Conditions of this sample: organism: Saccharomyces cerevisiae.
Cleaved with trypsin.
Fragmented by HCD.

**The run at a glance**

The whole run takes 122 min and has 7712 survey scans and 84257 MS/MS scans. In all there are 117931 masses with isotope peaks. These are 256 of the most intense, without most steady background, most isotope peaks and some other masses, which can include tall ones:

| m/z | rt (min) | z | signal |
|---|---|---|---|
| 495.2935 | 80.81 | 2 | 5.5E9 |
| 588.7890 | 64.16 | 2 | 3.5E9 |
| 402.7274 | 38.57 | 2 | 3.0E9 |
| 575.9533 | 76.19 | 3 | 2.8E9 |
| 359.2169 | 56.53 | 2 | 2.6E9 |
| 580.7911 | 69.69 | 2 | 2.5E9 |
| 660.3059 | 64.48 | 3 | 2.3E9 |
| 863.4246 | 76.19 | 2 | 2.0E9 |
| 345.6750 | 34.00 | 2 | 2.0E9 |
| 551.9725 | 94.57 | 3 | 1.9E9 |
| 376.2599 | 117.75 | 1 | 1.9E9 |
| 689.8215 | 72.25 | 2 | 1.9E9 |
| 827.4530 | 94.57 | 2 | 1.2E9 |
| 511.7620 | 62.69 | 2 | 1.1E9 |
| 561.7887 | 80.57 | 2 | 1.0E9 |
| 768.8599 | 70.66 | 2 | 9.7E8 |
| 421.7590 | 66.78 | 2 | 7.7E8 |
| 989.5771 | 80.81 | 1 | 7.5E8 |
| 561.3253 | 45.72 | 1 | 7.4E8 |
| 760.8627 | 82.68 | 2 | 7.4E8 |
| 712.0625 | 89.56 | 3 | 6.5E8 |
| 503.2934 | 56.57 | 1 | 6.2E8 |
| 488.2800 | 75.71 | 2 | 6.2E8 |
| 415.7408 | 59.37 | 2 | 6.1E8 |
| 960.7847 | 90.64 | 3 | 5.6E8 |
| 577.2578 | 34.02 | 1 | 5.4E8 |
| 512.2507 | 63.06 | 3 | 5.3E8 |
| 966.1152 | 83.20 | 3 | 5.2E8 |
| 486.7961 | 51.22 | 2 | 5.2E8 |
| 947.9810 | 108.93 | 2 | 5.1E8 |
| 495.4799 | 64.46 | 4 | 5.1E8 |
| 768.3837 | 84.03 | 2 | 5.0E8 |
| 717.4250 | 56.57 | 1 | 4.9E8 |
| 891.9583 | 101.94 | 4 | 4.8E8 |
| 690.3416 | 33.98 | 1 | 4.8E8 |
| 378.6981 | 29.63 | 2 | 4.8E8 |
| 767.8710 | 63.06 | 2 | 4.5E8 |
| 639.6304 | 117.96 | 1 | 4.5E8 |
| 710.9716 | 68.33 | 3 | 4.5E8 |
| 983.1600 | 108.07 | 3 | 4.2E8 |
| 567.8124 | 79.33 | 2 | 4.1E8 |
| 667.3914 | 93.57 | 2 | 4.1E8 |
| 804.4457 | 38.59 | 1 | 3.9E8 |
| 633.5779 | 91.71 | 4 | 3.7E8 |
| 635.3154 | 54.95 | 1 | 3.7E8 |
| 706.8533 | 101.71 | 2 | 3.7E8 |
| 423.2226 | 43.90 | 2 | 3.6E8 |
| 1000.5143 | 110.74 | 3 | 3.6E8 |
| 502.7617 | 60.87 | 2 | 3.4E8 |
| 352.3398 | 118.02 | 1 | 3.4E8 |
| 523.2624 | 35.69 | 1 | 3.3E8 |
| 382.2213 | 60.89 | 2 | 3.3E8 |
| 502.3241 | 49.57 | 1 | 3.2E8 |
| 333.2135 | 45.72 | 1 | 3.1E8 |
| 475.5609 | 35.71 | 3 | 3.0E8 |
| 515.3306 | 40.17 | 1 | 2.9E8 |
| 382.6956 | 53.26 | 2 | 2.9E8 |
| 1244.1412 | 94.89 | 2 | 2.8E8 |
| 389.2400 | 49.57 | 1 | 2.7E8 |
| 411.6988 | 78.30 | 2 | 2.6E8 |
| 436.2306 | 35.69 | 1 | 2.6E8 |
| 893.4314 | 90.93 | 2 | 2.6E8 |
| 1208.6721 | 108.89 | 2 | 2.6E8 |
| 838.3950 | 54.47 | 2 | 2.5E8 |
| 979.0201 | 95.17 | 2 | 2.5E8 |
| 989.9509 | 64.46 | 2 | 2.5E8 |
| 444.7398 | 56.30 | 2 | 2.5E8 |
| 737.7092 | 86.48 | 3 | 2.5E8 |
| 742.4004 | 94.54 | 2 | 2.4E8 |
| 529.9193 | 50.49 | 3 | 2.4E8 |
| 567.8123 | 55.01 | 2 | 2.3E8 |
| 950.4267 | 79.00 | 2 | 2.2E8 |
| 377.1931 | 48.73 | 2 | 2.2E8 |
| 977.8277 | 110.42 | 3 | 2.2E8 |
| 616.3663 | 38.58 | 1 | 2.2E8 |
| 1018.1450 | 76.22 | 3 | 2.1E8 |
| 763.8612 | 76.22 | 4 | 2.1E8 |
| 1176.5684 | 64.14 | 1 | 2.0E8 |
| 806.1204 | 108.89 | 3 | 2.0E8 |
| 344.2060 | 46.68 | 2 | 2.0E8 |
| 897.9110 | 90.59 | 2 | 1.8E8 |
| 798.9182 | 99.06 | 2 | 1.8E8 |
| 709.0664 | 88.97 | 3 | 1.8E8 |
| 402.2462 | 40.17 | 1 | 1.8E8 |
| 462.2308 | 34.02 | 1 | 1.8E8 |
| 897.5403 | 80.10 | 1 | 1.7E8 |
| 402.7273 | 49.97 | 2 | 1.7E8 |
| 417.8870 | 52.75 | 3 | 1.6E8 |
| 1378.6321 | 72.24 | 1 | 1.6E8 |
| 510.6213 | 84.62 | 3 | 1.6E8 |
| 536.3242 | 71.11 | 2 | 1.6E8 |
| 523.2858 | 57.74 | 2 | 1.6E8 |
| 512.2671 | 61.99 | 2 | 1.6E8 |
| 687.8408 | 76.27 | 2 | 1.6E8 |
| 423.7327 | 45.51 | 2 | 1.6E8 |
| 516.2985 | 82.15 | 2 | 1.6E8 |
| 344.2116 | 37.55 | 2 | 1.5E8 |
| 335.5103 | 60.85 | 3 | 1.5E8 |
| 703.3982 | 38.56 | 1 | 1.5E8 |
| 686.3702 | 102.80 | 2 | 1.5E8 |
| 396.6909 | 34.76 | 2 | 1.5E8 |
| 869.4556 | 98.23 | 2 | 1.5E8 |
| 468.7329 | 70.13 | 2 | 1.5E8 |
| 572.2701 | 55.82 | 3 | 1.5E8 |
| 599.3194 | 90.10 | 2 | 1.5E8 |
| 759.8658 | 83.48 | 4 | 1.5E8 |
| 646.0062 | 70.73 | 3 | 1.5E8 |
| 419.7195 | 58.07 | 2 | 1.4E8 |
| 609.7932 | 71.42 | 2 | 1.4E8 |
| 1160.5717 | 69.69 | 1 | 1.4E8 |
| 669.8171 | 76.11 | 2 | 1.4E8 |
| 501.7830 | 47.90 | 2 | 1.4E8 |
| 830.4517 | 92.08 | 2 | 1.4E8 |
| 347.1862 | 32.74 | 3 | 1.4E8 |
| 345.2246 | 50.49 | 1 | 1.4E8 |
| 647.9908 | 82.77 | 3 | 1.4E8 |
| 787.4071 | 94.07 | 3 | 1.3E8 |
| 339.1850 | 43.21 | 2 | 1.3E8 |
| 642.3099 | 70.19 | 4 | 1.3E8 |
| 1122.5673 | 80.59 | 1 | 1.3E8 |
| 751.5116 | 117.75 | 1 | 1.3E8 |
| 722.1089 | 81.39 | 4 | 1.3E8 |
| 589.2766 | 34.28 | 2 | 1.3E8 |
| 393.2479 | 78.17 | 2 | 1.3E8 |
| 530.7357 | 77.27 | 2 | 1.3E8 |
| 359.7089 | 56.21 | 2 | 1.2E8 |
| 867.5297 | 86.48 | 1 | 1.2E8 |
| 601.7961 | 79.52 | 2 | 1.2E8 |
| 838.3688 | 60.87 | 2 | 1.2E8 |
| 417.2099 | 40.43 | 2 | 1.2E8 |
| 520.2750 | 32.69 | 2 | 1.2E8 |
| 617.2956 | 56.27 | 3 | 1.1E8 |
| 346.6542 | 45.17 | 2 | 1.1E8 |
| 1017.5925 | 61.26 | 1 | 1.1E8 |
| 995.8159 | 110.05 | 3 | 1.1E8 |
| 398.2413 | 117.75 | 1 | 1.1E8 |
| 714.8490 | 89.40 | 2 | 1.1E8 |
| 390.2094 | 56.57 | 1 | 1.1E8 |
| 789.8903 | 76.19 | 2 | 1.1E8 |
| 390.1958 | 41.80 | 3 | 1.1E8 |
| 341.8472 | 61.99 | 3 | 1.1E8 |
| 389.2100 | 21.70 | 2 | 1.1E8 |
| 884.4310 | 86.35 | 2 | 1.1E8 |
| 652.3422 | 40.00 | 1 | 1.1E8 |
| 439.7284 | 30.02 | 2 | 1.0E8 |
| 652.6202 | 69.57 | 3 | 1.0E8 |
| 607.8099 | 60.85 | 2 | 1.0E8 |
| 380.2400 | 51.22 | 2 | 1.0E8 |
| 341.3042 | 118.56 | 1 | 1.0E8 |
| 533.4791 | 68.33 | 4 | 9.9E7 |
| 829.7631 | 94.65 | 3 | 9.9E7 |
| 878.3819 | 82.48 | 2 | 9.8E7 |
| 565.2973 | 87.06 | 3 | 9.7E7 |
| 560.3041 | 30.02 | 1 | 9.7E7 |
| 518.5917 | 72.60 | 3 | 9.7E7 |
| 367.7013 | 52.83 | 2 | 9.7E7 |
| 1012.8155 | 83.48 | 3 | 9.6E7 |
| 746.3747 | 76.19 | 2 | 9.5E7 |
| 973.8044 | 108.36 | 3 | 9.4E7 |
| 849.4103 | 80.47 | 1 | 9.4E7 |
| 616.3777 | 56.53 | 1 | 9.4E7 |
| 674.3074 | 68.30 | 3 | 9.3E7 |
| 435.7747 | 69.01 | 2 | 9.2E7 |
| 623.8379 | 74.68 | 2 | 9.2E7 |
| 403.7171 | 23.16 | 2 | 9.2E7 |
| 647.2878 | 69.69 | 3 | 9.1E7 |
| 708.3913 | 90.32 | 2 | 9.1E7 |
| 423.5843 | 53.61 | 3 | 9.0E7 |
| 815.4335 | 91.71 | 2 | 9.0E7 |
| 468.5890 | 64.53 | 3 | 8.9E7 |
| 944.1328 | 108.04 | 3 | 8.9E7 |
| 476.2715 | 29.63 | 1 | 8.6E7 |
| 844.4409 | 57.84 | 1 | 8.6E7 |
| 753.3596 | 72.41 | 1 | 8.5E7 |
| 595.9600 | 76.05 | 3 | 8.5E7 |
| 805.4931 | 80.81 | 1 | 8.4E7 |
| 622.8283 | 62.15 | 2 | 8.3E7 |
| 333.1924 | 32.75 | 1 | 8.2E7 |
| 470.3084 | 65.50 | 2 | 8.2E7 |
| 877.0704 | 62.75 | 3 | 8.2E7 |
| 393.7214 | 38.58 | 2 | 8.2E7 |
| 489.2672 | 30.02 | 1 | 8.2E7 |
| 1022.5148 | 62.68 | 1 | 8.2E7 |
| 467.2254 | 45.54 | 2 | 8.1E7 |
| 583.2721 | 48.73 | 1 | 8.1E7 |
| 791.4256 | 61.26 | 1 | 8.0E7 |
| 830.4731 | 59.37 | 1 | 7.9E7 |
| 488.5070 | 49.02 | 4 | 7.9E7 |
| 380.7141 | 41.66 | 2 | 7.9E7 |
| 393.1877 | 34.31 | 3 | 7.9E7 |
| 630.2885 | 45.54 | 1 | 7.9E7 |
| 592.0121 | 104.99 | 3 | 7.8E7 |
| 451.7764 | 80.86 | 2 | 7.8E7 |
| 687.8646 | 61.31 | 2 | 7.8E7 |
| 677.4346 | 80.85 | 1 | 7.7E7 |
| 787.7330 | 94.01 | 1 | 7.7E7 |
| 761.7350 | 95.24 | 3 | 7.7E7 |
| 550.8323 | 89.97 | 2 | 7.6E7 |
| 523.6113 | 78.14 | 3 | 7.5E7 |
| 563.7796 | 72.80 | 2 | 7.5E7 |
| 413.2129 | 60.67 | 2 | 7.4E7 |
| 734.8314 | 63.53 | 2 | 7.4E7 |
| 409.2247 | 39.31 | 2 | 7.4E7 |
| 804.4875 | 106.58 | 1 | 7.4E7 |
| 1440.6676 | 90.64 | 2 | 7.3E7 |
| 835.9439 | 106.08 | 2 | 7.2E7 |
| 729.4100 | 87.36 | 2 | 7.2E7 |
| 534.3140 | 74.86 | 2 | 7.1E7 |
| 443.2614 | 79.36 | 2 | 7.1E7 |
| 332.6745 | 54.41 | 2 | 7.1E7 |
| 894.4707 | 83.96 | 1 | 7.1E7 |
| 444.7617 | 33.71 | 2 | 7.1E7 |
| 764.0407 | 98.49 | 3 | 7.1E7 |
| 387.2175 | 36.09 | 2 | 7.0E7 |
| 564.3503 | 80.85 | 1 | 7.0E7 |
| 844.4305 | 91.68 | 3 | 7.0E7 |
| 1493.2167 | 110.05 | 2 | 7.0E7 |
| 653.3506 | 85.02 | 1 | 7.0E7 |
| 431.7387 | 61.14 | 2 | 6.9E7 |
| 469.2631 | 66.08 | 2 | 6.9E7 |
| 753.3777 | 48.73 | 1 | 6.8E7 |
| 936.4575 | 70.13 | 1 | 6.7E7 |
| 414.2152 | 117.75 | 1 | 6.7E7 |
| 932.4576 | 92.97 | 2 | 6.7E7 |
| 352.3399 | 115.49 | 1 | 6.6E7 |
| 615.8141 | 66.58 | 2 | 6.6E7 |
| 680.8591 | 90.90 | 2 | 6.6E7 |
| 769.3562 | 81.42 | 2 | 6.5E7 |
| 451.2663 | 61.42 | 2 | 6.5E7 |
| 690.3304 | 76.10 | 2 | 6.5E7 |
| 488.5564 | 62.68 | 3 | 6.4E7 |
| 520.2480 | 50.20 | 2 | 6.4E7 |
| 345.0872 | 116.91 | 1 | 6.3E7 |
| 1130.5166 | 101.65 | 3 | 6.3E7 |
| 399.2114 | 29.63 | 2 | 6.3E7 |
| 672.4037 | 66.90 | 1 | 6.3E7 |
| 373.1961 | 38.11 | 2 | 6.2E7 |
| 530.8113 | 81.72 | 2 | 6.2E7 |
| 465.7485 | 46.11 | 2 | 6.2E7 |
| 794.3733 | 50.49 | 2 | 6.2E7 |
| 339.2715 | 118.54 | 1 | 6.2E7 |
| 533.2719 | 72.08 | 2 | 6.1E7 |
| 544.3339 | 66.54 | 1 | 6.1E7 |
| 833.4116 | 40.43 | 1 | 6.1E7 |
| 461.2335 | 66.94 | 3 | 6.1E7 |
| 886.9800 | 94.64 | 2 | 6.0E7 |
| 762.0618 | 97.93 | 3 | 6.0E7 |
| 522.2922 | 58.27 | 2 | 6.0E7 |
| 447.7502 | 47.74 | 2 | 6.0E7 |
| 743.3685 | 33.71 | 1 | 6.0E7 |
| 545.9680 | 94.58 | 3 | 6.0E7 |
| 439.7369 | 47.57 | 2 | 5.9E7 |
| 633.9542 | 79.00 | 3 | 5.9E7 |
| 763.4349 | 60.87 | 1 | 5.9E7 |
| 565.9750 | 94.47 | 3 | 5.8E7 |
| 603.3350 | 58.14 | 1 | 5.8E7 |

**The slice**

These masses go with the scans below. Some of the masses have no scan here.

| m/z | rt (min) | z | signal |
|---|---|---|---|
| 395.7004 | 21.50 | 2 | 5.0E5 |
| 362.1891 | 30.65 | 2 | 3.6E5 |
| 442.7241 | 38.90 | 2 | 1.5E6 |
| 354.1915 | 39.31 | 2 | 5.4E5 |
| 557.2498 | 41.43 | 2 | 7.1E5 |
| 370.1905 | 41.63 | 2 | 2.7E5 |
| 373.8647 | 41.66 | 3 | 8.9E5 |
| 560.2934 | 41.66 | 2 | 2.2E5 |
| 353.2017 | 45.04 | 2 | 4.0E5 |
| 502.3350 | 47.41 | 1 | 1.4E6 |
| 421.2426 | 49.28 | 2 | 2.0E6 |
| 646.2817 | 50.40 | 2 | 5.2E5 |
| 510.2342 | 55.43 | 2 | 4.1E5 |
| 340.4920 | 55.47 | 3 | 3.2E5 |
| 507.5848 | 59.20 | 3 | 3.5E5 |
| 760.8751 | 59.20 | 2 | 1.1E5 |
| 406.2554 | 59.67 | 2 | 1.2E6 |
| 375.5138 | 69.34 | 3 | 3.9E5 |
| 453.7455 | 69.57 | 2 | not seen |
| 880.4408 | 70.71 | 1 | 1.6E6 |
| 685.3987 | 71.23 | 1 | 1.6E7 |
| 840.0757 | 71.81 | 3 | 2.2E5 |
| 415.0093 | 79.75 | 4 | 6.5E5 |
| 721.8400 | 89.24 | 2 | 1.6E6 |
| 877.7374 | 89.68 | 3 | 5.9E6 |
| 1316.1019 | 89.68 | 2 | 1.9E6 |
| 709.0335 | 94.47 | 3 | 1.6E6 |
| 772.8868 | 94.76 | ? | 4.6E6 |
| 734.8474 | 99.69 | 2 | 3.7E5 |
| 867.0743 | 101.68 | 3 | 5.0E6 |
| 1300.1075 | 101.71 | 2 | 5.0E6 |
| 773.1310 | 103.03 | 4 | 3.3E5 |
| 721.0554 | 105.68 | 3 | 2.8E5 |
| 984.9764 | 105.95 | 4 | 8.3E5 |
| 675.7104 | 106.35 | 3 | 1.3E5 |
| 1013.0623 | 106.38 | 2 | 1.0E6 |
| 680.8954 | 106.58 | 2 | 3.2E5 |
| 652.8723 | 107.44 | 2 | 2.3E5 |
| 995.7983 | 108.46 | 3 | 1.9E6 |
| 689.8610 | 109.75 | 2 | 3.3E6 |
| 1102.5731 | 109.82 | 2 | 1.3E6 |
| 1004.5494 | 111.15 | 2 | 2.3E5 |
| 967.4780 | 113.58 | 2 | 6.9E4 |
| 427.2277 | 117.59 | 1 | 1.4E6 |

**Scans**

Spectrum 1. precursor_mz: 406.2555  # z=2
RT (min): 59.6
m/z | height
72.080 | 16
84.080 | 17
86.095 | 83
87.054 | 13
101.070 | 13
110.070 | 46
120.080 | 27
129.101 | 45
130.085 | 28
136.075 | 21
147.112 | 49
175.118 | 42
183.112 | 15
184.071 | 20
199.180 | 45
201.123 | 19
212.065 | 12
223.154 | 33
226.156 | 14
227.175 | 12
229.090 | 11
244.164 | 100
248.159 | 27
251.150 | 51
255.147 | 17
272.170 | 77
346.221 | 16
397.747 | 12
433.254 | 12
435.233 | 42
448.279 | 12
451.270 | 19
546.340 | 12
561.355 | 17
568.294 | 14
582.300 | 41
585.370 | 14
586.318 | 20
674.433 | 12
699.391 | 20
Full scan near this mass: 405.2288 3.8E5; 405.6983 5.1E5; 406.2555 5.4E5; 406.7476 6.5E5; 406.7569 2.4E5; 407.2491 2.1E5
Identified fragments: imm(K-17) 84.080, imm(L/I) 86.095, imm(H) 110.070, y1-18 129.101, y1-17 130.085, y1 147.112, a2 223.154, y2 248.159, b2 251.150, b3-18 346.221, p-17^2 397.747, b4-18 433.254, y4 448.279, b4 451.270, b5-18 546.340, y5 561.355, y6 674.433
Top hit: HLISLTK - 99%

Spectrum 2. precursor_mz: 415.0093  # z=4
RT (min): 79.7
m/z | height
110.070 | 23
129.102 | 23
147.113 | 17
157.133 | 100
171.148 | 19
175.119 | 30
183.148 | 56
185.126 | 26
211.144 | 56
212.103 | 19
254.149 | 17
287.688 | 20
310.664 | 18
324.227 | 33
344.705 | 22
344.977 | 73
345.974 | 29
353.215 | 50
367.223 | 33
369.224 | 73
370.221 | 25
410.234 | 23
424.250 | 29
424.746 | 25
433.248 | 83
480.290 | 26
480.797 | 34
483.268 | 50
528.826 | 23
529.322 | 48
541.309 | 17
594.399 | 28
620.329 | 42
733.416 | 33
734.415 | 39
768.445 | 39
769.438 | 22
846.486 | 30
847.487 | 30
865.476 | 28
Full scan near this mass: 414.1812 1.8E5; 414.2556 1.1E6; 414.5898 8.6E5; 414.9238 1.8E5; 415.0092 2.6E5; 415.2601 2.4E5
Identified fragments: imm(H) 110.070, y1-18 129.102, y1 147.113, b2-17 211.144, PVG internal 254.149, y8^2 433.248, y5 541.309, b6 594.399, y8-18 847.487
Top hit: VKPVGIVVPNLGHLSK - 90%

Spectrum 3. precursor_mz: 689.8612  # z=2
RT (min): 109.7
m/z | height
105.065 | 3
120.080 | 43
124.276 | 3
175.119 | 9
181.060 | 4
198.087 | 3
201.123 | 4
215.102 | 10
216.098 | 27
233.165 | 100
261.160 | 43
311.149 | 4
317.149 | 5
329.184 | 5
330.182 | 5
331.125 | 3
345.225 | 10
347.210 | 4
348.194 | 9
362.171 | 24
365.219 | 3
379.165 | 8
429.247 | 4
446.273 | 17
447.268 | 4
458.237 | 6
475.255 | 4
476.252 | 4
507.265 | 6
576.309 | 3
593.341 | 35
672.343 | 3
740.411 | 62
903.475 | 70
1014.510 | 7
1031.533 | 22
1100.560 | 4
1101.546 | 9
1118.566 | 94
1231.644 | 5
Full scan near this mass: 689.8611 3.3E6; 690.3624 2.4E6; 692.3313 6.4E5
Identified fragments: imm(F) 120.080, y1 175.119, SQ-18 internal 198.087, LS internal 201.123, SQ internal 216.098, a2 233.165, b2 261.160, LSQ internal 329.184, b3-18 330.182, y3 345.225, b3 348.194, SQY internal 379.165, y4-17 429.247, y4 446.273, b4-18 458.237, b4 476.252, y8-18^2 507.265, y5 593.341, y6 740.411, y7 903.475, y8-17 1014.510, y8 1031.533, y9-18 1100.560, y9-17 1101.546, y9 1118.566, y10 1231.644
Top hit: FLSQYFFTGLR - 99%

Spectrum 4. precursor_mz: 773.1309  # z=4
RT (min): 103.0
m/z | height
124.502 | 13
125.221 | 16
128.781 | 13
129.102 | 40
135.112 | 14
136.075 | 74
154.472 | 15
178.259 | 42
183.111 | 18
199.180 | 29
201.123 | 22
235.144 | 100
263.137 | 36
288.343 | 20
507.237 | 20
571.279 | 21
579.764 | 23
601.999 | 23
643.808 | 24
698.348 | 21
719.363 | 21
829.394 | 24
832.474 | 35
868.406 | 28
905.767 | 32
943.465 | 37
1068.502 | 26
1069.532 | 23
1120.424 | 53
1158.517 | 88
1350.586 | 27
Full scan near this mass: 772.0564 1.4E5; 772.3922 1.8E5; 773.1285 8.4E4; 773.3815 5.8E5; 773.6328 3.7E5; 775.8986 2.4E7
Identified fragments: imm(Y) 136.075, a2 235.144, b2 263.137, y10^2 579.764, y11^2 643.808, b12-17^2 698.348, y18^2 1068.502, y10 1158.517
Top hit: YVILNDVHVDIMDYIKPATADDEHFR - 60%

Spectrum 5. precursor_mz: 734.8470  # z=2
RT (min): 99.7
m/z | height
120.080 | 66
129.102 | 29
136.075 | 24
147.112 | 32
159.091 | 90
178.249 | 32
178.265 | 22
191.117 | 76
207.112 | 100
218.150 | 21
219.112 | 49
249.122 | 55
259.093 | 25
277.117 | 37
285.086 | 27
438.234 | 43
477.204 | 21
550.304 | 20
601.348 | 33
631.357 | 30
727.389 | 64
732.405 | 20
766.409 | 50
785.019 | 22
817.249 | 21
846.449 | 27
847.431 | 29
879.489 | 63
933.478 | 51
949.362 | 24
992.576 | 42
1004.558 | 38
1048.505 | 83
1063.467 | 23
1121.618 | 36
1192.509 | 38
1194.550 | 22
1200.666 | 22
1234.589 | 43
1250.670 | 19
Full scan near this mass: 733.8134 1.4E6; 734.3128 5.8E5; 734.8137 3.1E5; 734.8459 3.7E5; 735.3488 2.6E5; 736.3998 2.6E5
Identified fragments: imm(F) 120.080, y1-18 129.102, y1 147.112, imm(W) 159.091, a2 207.112, y2 218.150, y6 631.357, y7 732.405, y8 846.449, y9 933.478, y10 1048.505, y11 1234.589
Top hit: SFWDSNTGGLWAK - 99%
Another precursor seems to contribute: AFEELINTIYQK, charge 2, m/z 734.89; its peaks: b2 219.112, y3 438.234, y6 766.409, y7 879.489, y8 992.576, y9 1121.618, y10 1250.670

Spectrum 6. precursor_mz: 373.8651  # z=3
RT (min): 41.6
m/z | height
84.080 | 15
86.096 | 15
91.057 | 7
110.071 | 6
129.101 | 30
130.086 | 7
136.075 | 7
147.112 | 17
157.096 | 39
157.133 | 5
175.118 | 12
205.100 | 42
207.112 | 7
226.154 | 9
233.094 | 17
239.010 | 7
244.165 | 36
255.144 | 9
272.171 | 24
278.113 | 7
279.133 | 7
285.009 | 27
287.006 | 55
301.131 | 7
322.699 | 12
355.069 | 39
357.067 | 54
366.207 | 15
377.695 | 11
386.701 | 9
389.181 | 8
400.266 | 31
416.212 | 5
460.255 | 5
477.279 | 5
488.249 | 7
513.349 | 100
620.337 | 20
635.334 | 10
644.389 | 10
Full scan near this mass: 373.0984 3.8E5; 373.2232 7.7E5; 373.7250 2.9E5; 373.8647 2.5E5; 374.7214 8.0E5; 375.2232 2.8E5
Identified fragments: imm(K-17) 84.080, imm(L/I) 86.096, imm(H) 110.071, y1-18 129.101, y1-17 130.086, imm(Y) 136.075, y1 147.112, a2 157.133, y7-18^2 377.695, y7^2 386.701, y4-17 416.212, y6 635.334
Top hit: LAYHTTTGQK - 90%

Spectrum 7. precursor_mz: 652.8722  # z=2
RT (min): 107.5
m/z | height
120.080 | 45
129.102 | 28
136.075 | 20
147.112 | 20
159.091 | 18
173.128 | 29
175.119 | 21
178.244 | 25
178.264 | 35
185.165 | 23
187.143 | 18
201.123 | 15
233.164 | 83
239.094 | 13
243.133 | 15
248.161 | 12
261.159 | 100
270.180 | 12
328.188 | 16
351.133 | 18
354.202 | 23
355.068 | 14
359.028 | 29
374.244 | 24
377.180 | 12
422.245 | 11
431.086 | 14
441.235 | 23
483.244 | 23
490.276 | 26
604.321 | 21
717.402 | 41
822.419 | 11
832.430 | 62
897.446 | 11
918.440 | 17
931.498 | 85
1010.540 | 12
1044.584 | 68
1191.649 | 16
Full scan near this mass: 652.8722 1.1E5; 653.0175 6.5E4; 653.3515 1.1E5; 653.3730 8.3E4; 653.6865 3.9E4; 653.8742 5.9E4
Identified fragments: imm(F) 120.080, y1 175.119, a2 233.164, b2 261.159, IVD internal 328.188, b3 374.244, y4 490.276, y5 604.321, y6 717.402, y7 832.430, y8 931.498, y9 1044.584, y10 1191.649
Top hit: IFIVDINPFAR - 99%

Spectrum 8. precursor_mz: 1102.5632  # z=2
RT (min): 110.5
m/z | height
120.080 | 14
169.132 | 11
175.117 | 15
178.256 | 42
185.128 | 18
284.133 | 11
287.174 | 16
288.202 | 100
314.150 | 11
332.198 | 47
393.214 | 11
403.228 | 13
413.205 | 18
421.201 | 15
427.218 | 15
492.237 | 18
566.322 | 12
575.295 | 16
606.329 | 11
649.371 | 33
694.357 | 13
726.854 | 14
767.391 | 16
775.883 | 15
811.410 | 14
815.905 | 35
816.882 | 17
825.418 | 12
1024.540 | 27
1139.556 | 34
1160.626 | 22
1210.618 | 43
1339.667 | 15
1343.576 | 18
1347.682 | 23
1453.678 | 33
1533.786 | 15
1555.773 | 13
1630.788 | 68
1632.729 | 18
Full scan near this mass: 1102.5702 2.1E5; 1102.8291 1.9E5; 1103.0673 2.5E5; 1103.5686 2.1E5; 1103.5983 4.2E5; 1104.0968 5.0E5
Identified fragments: imm(F) 120.080, y1 175.117, b2 185.128, y2 288.202, b3 332.198, y3 403.228, PWH internal 421.201, PWHA internal 492.237, y5 649.371, y12^2 767.391, y13^2 815.905, y8 1024.540, y9 1139.556, y10 1210.618, y11 1347.682, b13 1555.773, y13 1630.788
Top hit: ALFLEPWHADIFDFVDIR - 99%

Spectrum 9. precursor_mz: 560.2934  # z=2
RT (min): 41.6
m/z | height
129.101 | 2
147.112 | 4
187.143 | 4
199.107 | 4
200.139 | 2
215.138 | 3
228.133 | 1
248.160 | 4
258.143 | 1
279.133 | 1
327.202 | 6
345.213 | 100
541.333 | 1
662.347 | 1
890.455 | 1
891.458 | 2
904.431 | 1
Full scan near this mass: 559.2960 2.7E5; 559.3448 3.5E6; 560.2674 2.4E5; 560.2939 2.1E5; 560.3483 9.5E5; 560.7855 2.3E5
Identified fragments: y1-18 129.101, y1 147.112, y2-17 258.143
Top hit: LAYHTTTGQK - 60%

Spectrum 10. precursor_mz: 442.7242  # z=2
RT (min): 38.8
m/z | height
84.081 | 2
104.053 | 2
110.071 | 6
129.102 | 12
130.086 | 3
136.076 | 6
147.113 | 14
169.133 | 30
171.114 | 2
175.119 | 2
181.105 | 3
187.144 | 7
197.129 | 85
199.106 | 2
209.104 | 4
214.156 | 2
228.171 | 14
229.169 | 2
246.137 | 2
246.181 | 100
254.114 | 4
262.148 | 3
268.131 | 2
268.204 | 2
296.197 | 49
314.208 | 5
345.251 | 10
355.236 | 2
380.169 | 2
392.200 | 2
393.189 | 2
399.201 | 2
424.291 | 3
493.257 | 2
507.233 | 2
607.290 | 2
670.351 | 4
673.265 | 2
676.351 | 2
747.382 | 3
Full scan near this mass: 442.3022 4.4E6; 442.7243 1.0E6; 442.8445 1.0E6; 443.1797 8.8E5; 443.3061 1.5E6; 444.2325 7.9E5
Identified fragments: imm(K-17) 84.081, imm(M) 104.053, imm(H) 110.071, y1-18 129.102, y1-17 130.086, y1 147.113, a2 181.105, b2 209.104, b4 380.169, y3 392.200, b5 493.257, b6 607.290, y6 676.351, y7 747.382
Top hit: HAGNLNMK - 90%

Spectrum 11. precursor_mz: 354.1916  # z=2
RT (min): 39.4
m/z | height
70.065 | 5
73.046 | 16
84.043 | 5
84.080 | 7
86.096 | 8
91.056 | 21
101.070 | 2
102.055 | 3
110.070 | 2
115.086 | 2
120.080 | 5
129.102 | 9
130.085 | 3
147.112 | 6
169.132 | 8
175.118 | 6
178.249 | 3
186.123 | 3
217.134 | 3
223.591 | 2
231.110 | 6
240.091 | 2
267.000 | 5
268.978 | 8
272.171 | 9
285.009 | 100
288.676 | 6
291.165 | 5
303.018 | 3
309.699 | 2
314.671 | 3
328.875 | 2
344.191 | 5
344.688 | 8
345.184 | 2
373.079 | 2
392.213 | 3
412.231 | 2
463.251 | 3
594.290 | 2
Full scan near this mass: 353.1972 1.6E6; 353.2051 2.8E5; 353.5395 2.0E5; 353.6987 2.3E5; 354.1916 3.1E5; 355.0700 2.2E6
Identified fragments: imm(K-17) 84.080, imm(L/I) 86.096, y1-18 129.102, y1-17 130.085, y1 147.112, y2-18 186.123, a2 217.134, y3 291.165, p-18^2 345.184, y4 392.213, y5 463.251, y6 594.290
Top hit: LMATSGK - 90%

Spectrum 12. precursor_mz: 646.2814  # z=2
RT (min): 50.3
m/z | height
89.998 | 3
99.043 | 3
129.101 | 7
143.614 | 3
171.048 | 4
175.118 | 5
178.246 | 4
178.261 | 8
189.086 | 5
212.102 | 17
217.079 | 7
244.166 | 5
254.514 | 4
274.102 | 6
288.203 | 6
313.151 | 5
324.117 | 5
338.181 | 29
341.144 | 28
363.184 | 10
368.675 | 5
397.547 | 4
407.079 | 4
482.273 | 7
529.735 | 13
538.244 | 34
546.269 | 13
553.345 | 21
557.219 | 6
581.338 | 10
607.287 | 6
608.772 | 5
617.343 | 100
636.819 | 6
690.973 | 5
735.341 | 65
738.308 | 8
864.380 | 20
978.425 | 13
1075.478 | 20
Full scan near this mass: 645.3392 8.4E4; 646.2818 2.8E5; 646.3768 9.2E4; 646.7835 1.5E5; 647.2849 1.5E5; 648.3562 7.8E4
Identified fragments: y1 175.118, a2 189.086, PN internal 212.102, b2 217.079, y2 338.181, PNE internal 341.144, y9-17^2 529.735, y9^2 538.244, b5 557.219, y6 735.341, y7 864.380, y8 978.425, y9 1075.478
Top hit: TDPNEPANDYR - 99%

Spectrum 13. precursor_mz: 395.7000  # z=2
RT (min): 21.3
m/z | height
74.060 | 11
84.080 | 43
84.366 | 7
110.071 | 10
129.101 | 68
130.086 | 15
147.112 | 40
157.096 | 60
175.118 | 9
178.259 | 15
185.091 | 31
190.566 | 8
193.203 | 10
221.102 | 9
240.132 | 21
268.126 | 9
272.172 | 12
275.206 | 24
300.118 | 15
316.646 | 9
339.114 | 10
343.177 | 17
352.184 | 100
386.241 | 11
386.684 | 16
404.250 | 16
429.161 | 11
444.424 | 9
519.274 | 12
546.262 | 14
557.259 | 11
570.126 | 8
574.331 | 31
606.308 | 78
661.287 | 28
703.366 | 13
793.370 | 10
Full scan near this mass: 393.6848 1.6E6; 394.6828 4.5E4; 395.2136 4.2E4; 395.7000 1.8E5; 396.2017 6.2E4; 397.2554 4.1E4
Identified fragments: imm(K-17) 84.080, y1-18 129.101, y1-17 130.086, y1 147.112, a2 157.096, b2 185.091, y2 275.206, PSD internal 300.118, y6-18^2 343.177, y6^2 352.184, y3-18 386.241, y3 404.250, PSDE internal 429.161, y4 519.274, y5 606.308, y6 703.366
Top hit: SPSDEKK - 99%

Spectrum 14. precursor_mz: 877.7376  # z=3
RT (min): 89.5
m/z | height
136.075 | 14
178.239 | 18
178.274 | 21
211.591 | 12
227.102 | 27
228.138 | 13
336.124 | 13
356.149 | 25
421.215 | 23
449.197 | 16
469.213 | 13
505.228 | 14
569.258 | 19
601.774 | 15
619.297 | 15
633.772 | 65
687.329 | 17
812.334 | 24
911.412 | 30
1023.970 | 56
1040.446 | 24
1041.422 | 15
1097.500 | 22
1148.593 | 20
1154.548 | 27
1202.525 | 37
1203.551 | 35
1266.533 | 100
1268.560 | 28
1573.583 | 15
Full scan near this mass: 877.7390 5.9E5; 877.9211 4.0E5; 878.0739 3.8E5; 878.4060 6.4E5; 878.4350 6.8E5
Identified fragments: imm(Y) 136.075, b3 336.124, PEE internal 356.149, b4 449.197, PEEVN internal 569.258, y10-64^2 601.774, y10^2 633.772, y6 812.334, y7 911.412, y8 1040.446, y10 1266.533
Top hit: YDGIVLATM[+15.9949]GAGSLPEEVNETC[+71.0371]M[+15.9949]K - 90%

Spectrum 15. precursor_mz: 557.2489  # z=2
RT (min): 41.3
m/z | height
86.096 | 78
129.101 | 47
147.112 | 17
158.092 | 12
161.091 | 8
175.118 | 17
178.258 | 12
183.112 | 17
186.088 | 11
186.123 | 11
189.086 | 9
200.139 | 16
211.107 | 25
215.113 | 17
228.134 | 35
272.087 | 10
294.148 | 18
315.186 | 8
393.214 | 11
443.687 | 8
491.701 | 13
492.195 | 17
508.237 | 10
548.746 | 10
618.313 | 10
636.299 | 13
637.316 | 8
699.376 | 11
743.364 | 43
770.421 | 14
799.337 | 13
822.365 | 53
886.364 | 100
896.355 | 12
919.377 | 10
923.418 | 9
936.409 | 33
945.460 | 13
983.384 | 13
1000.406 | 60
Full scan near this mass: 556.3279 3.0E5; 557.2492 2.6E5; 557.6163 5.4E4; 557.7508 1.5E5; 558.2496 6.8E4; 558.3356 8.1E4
Identified fragments: imm(L/I) 86.096, y1-18 129.101, y1 147.112, a2 200.139, b2-17 211.107, b2 228.134, y2 294.148, y3 393.214, y7^2 443.687, y8-18^2 491.701, y8-17^2 492.195, y4 508.237, y5 636.299, y6 799.337, y7-64 822.365, y7 886.364, y8-64 936.409, y8-17 983.384, y8 1000.406
Top hit: INSM(diox)QDVM(ox)K - 90%

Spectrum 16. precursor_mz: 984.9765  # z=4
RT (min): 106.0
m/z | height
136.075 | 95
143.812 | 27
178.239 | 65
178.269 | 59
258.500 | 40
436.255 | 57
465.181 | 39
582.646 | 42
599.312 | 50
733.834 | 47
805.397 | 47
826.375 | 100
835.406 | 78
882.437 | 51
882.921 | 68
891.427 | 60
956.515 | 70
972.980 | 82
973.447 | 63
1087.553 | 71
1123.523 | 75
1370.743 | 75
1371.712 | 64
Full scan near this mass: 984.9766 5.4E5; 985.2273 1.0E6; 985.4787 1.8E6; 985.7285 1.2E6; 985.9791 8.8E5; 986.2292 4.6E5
Identified fragments: imm(Y) 136.075, YWD internal 465.181, b12^2 733.834, b14-17^2 826.375, b15-18^2 882.437, b15-17^2 882.921, b15^2 891.427, b16^2 972.980, y8-17 973.447, y9 1087.553, b18^2 1123.523
Top hit: RDPQSHLNQFQDTTIYWDYLTLNPESIHQITY - 60%

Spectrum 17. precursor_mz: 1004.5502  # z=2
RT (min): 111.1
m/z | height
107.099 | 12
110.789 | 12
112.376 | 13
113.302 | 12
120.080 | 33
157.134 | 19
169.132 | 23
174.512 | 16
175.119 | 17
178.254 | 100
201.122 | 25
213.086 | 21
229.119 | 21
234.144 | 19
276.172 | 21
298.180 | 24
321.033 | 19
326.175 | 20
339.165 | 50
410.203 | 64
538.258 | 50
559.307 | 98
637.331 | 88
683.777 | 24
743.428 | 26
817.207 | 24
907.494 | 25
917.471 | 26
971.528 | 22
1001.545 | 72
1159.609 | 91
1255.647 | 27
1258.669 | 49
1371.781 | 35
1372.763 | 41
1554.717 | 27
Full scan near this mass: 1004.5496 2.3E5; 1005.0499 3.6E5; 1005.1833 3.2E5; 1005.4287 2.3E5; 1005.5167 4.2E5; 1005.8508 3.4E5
Identified fragments: y1 175.119, TV internal 201.122, LD internal 229.119, b3 339.165, b4 410.203, b5 538.258, b6 637.331, y9 1001.545, y11 1159.609, y12 1258.669, y13 1371.781
Top hit: (pyro)-QINAQVIVGTPGTVLDLMR - 90%

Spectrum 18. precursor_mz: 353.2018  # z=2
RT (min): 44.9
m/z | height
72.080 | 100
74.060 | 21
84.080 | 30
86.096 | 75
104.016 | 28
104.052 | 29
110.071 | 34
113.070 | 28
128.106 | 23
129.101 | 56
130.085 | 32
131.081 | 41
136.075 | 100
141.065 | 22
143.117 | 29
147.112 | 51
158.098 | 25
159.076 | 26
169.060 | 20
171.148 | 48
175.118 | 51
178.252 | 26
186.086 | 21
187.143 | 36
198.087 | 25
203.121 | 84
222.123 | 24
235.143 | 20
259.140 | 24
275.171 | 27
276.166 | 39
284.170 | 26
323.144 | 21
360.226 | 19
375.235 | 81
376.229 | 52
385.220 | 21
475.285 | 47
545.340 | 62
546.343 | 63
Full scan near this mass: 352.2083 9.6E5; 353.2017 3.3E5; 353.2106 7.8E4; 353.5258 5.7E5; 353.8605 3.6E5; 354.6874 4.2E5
Identified fragments: imm(V) 72.080, imm(T) 74.060, imm(K-17) 84.080, imm(M) 104.052, y1-18 129.101, y1-17 130.085, y1 147.112, a2 203.121, y3 275.171, y5 475.285
Top hit: MVVTGAK - 80%

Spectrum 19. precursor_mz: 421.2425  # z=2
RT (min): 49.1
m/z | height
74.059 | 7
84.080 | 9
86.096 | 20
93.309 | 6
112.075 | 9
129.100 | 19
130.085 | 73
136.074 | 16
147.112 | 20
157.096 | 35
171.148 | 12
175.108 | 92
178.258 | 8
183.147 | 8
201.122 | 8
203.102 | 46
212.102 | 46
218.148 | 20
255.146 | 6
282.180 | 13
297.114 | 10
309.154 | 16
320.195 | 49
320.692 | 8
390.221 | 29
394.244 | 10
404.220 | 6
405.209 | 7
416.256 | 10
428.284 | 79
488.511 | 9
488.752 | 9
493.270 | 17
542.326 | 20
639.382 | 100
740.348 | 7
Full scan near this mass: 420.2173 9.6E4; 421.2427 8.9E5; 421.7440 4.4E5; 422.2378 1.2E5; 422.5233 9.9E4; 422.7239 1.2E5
Identified fragments: a1 74.059, imm(K-17) 84.080, imm(L/I) 86.096, y1-18 129.100, y1-17 130.085, y1 147.112, a2 175.108, y2-17 201.122, b2 203.102, PN internal 212.102, y2 218.148, PIA internal 282.180, PNP internal 309.154, y6^2 320.195, y4 428.284, y5 542.326, y6 639.382
Top hit: TTPNPIAK - 99%

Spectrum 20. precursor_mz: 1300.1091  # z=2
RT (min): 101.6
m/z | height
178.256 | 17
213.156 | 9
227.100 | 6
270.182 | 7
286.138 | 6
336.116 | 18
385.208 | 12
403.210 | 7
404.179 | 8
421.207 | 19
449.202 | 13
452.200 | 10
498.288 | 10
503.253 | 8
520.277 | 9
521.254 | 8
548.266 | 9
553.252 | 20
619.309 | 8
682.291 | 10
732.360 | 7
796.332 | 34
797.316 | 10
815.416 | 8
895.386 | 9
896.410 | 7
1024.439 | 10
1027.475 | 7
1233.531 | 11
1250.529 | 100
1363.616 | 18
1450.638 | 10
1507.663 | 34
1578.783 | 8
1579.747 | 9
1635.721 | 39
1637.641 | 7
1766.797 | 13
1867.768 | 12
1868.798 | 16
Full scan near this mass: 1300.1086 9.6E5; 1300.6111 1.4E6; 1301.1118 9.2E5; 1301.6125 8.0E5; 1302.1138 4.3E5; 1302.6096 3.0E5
Identified fragments: IV internal 213.156, PE internal 227.100, GIV internal 270.182, DGI internal 286.138, b3 336.116, DGIV internal 385.208, a4 421.207, b4 449.202, y3 452.200, a5 520.277, b5 548.266, y4 553.252, y5 682.291, y6 796.332, b8-18 815.416, y7 895.386, y8 1024.439, y10-17 1233.531, y10 1250.529, y11 1363.616, y12 1450.638, y13 1507.663, y15 1635.721, y16 1766.797
Top hit: YDGIVLATMGAGSLPEEVNETC[+71.0371]MK - 90%

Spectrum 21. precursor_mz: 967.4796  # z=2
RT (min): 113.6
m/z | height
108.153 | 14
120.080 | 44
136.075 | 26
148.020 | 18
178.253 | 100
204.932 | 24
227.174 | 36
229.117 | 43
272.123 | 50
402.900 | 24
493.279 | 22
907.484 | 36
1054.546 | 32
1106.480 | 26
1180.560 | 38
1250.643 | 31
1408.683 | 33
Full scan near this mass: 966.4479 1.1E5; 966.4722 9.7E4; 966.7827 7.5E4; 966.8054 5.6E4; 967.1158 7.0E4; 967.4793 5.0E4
Identified fragments: imm(F) 120.080, b3 272.123, y8 907.484
Top hit: SPSPESKEQGFARGGPFR - 55%

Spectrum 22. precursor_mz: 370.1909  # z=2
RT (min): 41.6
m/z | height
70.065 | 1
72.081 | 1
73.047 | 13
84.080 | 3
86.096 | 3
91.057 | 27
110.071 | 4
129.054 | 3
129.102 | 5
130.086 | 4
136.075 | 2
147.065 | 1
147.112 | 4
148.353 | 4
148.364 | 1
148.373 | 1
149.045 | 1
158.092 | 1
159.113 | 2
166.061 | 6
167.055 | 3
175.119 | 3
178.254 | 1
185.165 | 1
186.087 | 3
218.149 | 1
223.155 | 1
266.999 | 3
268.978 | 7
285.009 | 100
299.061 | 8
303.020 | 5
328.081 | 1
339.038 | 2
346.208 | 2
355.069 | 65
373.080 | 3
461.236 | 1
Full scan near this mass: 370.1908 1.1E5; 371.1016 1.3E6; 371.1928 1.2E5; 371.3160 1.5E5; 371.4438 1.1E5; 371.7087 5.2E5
Identified fragments: imm(K-17) 84.080, imm(L/I) 86.096, imm(H) 110.071, y1-18 129.102, y1-17 130.086, y1 147.112, b1 166.061, y2 218.149, y4 346.208, y5 461.236
Top hit: (fo)-HIDAGAK - 40%

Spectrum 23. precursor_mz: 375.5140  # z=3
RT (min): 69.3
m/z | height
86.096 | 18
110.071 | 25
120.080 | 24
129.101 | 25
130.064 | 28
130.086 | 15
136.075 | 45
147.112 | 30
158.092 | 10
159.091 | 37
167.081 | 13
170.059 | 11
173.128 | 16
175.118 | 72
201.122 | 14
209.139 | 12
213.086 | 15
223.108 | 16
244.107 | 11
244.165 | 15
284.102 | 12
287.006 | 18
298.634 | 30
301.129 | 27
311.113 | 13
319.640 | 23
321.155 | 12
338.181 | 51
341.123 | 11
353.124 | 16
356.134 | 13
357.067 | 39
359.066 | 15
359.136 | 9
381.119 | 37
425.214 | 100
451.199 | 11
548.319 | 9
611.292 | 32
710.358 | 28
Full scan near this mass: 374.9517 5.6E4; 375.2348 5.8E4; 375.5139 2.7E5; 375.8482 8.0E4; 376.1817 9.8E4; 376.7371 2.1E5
Identified fragments: imm(H) 110.071, imm(Y) 136.075, y1-17 158.092, imm(W) 159.091, y1 175.118, YH internal 301.129, y2-17 321.155, y2 338.181, y3 425.214, y4 611.292, y5 710.358
Top hit: NYHVWSYR - 99%

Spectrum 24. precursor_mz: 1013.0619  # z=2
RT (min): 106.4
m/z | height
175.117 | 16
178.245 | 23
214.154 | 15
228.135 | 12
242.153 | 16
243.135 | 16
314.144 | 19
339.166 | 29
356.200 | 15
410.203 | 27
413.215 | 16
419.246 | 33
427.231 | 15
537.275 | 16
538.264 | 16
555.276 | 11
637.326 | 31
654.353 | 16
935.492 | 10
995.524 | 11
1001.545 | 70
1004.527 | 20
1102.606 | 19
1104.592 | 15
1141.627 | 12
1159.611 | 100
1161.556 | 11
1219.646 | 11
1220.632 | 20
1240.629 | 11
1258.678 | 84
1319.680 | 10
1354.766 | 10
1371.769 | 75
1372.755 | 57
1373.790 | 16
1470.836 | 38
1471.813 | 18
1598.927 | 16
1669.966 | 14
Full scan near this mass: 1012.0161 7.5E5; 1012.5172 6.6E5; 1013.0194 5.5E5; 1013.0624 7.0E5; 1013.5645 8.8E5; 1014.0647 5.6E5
Relative to scan 17, this peptide measures about 17.02 Da heavier. Shared peaks include scan 17's y1, y9, y11, y12 and y13. Shifted by that mass: scan 17's b4 to 427.231, b6 to 654.353.
Identified fragments: y1 175.117, a2 214.154, IN internal 228.135, b2 242.153, NAQ internal 314.144, b3-17 339.166, b3 356.200, b4-17 410.203, NAQV internal 413.215, y3 419.246, b4 427.231, b5-18 537.275, b5-17 538.264, b6-17 637.326, b6 654.353, y9 1001.545, y10 1102.606, b11-17 1104.592, y11 1159.611, y12 1258.678, y13-17 1354.766, y13 1371.769, y14 1470.836
Top hit: QINAQVIVGTPGTVLDLMR - 99%

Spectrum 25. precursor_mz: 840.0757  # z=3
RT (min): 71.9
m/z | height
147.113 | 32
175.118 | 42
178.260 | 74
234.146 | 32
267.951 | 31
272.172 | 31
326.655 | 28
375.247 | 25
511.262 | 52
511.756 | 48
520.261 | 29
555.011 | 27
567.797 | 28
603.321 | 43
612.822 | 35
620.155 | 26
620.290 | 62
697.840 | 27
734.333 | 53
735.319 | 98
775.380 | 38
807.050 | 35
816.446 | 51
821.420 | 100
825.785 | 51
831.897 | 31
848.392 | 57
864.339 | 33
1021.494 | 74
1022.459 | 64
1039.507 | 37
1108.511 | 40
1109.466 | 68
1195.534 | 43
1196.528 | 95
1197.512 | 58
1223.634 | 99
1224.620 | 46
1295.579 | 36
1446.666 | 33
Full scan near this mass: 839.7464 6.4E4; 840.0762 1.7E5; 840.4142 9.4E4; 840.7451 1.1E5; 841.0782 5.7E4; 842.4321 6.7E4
Identified fragments: y1 147.113, b10-18^2 511.262, b10-17^2 511.756, b10^2 520.261, b11-18^2 567.797, b12-18^2 603.321, y6 620.290, y7 735.319, y8 848.392, b10-18 1021.494, y9 1022.459, b10 1039.507, y10 1109.466, y11 1196.528, b12 1223.634, y12 1295.579
Top hit: LTSLHTGNQSLAVSSC[+71.0371]LN[+0.9840]GTEGEK - 85%

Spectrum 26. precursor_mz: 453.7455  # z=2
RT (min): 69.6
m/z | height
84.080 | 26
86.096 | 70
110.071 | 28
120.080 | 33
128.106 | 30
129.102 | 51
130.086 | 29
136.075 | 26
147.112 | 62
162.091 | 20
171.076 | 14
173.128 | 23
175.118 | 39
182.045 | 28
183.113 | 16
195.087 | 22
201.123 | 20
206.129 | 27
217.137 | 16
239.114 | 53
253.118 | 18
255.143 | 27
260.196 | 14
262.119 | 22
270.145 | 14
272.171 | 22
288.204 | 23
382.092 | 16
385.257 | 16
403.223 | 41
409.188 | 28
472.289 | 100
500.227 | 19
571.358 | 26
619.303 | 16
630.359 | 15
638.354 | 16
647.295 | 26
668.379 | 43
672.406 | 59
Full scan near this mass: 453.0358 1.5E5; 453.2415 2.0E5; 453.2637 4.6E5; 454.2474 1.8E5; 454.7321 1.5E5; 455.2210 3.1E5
Identified fragments: imm(K-17) 84.080, imm(L/I) 86.096, imm(H) 110.071, imm(F) 120.080, y1-18 129.102, y1-17 130.086, y1 147.112, b2 239.114, y2 260.196, y6^2 403.223, FNF internal 409.188, b4 500.227, a5 619.303, b5 647.295, y5 668.379
Top hit: THFNFIK - 98%

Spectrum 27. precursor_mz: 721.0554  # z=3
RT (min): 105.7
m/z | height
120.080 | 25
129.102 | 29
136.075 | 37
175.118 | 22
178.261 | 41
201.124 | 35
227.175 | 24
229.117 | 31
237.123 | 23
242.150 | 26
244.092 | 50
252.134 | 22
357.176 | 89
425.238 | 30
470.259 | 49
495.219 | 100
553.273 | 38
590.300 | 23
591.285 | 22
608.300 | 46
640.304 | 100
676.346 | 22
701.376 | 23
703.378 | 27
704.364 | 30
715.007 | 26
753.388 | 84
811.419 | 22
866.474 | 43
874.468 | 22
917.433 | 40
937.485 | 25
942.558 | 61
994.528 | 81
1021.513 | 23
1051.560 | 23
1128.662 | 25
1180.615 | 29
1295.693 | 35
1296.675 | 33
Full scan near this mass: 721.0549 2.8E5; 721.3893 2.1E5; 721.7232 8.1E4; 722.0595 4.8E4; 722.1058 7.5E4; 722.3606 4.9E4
Identified fragments: imm(Y) 136.075, y1 175.118, GAI internal 242.150, y4 553.273, y5 640.304, y6 753.388, b7 811.419, y7 866.474, y9 994.528, y11 1180.615, b13 1295.693
Top hit: DKIPDLEAVSVGAILSSYQR - 90%

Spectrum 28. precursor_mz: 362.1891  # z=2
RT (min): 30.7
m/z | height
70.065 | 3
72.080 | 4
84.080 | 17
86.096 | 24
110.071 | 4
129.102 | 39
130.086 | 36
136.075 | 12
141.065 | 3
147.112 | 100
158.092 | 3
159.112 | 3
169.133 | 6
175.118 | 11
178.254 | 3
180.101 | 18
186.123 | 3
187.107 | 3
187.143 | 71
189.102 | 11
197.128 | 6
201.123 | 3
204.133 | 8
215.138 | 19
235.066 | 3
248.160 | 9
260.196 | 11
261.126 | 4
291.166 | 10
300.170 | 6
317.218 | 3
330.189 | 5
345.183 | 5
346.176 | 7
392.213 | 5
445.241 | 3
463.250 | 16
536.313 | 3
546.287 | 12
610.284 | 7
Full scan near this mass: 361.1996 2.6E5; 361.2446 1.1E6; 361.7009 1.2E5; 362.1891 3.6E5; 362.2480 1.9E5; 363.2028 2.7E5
Compared with scan 11, this peptide measures about 16.00 Da heavier. The peaks in common include that scan's y1, y3, y4 and y5. Shifted by that mass: that scan's y6 to 610.284.
Identified fragments: imm(K-17) 84.080, imm(L/I) 86.096, y1-18 129.102, y1-17 130.086, y1 147.112, y2-18 186.123, y2-17 187.107, b2-64 197.128, y2 204.133, b2 261.126, y3 291.166, p-64^2 330.189, y4 392.213, y5-18 445.241, y5 463.250, y6-64 546.287, y6 610.284
Top hit: LM(ox)ATSGK - 99%

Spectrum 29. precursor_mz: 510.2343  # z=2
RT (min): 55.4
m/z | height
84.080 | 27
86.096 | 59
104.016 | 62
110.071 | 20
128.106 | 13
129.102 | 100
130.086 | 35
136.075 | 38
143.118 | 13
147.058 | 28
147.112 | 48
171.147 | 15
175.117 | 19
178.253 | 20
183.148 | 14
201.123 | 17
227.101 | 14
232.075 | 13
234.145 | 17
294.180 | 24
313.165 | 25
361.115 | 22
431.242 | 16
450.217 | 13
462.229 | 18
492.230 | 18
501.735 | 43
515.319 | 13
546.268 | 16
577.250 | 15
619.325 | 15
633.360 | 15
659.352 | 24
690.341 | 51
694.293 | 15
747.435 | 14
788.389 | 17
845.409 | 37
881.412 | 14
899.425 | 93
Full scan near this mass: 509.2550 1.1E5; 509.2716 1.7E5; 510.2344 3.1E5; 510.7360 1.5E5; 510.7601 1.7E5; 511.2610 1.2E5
Identified fragments: imm(K-17) 84.080, imm(L/I) 86.096, imm(H) 110.071, y1-18 129.102, y1-17 130.086, a1 147.058, y1 147.112, b2 232.075, y2 294.180, b3 361.115, y3 431.242, y4 546.268, y5 659.352, y6 788.389, y7 845.409
Top hit: C[+71.0371]GEIDHFK - 90%

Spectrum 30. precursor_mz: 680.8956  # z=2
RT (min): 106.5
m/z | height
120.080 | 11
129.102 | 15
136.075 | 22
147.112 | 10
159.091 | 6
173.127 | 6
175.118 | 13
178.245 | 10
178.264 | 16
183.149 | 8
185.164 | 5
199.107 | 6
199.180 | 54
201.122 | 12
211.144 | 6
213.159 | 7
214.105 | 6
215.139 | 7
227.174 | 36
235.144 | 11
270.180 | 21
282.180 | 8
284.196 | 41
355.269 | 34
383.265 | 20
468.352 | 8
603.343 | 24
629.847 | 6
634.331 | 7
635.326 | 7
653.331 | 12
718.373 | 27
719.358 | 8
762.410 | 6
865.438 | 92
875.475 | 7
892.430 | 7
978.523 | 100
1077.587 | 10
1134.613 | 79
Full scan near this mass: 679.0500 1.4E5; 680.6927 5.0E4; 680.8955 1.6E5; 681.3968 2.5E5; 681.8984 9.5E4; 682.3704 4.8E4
Identified fragments: imm(F) 120.080, y1 175.118, VI-28 internal 185.164, a2 199.180, VI internal 213.159, b2 227.174, LGV internal 270.180, b3 284.196, a4 355.269, b4 383.265, y5 603.343, y6 718.373, y7 865.438, y8 978.523, y9 1077.587, y10 1134.613
Top hit: LLGVIFDSVIER - 99%

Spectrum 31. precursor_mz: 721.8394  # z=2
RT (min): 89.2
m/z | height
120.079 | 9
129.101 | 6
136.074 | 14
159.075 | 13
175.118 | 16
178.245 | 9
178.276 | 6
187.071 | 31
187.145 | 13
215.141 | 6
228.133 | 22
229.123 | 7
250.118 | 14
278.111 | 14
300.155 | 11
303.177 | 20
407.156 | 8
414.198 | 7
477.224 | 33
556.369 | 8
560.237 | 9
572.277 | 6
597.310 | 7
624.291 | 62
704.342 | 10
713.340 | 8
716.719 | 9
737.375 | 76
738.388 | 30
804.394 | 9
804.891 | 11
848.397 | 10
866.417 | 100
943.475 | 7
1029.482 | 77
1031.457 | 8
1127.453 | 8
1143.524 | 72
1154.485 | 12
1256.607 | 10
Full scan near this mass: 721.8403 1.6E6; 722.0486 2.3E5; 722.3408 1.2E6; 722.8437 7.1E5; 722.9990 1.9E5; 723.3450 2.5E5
Identified fragments: imm(F) 120.079, imm(Y) 136.074, a2 159.075, y1 175.118, b2 187.071, IN internal 228.133, NY-28 internal 250.118, NY internal 278.111, b3 300.155, y3 303.177, NYE internal 407.156, b4 414.198, y4 477.224, b5-17 560.237, y5 624.291, y6 737.375, y7 866.417, y8 1029.482, y9 1143.524, y10 1256.607
Top hit: GEINYELFC[+71.0371]GAR - 90%

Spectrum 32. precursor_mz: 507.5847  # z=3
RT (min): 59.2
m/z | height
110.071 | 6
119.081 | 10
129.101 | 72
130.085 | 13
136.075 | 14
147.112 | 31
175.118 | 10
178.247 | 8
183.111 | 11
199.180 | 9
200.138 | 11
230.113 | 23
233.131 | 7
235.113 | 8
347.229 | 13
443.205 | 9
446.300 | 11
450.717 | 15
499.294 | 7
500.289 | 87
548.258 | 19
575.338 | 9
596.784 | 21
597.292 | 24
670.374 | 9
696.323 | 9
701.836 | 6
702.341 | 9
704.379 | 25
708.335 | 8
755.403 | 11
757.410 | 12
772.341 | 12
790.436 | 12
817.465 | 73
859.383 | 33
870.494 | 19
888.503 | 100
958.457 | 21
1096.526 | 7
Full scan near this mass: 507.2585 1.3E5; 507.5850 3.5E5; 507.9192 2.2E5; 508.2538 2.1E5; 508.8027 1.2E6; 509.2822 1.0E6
Identified fragments: imm(H) 110.071, y1-18 129.101, y1-17 130.085, imm(Y) 136.075, y1 147.112, b2 230.113, y9^2 548.258, y10^2 596.784, y6 696.323, y12-17^2 701.836, y12-17^2 isotope 702.341, y7 859.383, y8 958.457
Top hit: TQVPHVYTM(diox)SPTK - 85%

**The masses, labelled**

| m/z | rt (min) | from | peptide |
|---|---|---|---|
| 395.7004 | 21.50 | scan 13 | SPSDEKK |
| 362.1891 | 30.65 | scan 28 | LM(ox)ATSGK |
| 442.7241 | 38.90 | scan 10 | HAGNLNMK |
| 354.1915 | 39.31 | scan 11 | LMATSGK |
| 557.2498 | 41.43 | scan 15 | INSM(diox)QDVM(ox)K |
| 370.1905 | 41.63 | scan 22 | (fo)-HIDAGAK (only a guess) |
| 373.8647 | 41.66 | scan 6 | LAYHTTTGQK |
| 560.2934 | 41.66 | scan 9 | LAYHTTTGQK (uncertain) |
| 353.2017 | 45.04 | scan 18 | MVVTGAK (uncertain) |
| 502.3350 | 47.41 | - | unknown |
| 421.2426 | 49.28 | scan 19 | TTPNPIAK |
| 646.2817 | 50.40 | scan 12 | TDPNEPANDYR |
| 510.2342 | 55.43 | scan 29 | C[+71.0371]GEIDHFK |
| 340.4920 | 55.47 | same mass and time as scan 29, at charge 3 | C[+71.0371]GEIDHFK |
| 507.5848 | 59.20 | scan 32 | TQVPHVYTM(diox)SPTK |
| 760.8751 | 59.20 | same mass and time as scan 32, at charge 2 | TQVPHVYTM(diox)SPTK |
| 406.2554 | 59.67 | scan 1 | HLISLTK |
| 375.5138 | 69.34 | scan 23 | NYHVWSYR |
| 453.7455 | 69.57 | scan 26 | THFNFIK |
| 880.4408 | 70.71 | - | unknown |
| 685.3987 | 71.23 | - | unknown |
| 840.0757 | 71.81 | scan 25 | LTSLHTGNQSLAVSSC[+71.0371]LN[+0.9840]GTEGEK |
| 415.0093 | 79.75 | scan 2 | VKPVGIVVPNLGHLSK |
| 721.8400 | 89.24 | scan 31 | GEINYELFC[+71.0371]GAR |
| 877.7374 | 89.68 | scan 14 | YDGIVLATM[+15.9949]GAGSLPEEVNETC[+71.0371]M[+15.9949]K |
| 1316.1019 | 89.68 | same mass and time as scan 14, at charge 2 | YDGIVLATM[+15.9949]GAGSLPEEVNETC[+71.0371]M[+15.9949]K |
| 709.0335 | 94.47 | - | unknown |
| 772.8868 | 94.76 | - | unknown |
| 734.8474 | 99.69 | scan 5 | SFWDSNTGGLWAK |
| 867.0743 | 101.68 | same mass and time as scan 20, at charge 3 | YDGIVLATMGAGSLPEEVNETC[+71.0371]MK |
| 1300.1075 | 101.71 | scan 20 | YDGIVLATMGAGSLPEEVNETC[+71.0371]MK |
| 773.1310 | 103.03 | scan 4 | YVILNDVHVDIMDYIKPATADDEHFR (uncertain) |
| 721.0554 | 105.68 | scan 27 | DKIPDLEAVSVGAILSSYQR |
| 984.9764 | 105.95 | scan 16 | RDPQSHLNQFQDTTIYWDYLTLNPESIHQITY (uncertain) |
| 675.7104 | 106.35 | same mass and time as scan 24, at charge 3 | QINAQVIVGTPGTVLDLMR |
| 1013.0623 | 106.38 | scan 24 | QINAQVIVGTPGTVLDLMR |
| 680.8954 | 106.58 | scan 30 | LLGVIFDSVIER |
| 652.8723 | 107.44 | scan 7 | IFIVDINPFAR |
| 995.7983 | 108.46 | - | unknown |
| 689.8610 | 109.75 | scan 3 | FLSQYFFTGLR |
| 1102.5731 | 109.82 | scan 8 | ALFLEPWHADIFDFVDIR |
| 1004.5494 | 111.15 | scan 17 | (pyro)-QINAQVIVGTPGTVLDLMR |
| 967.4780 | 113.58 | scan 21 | SPSPESKEQGFARGGPFR (uncertain) |
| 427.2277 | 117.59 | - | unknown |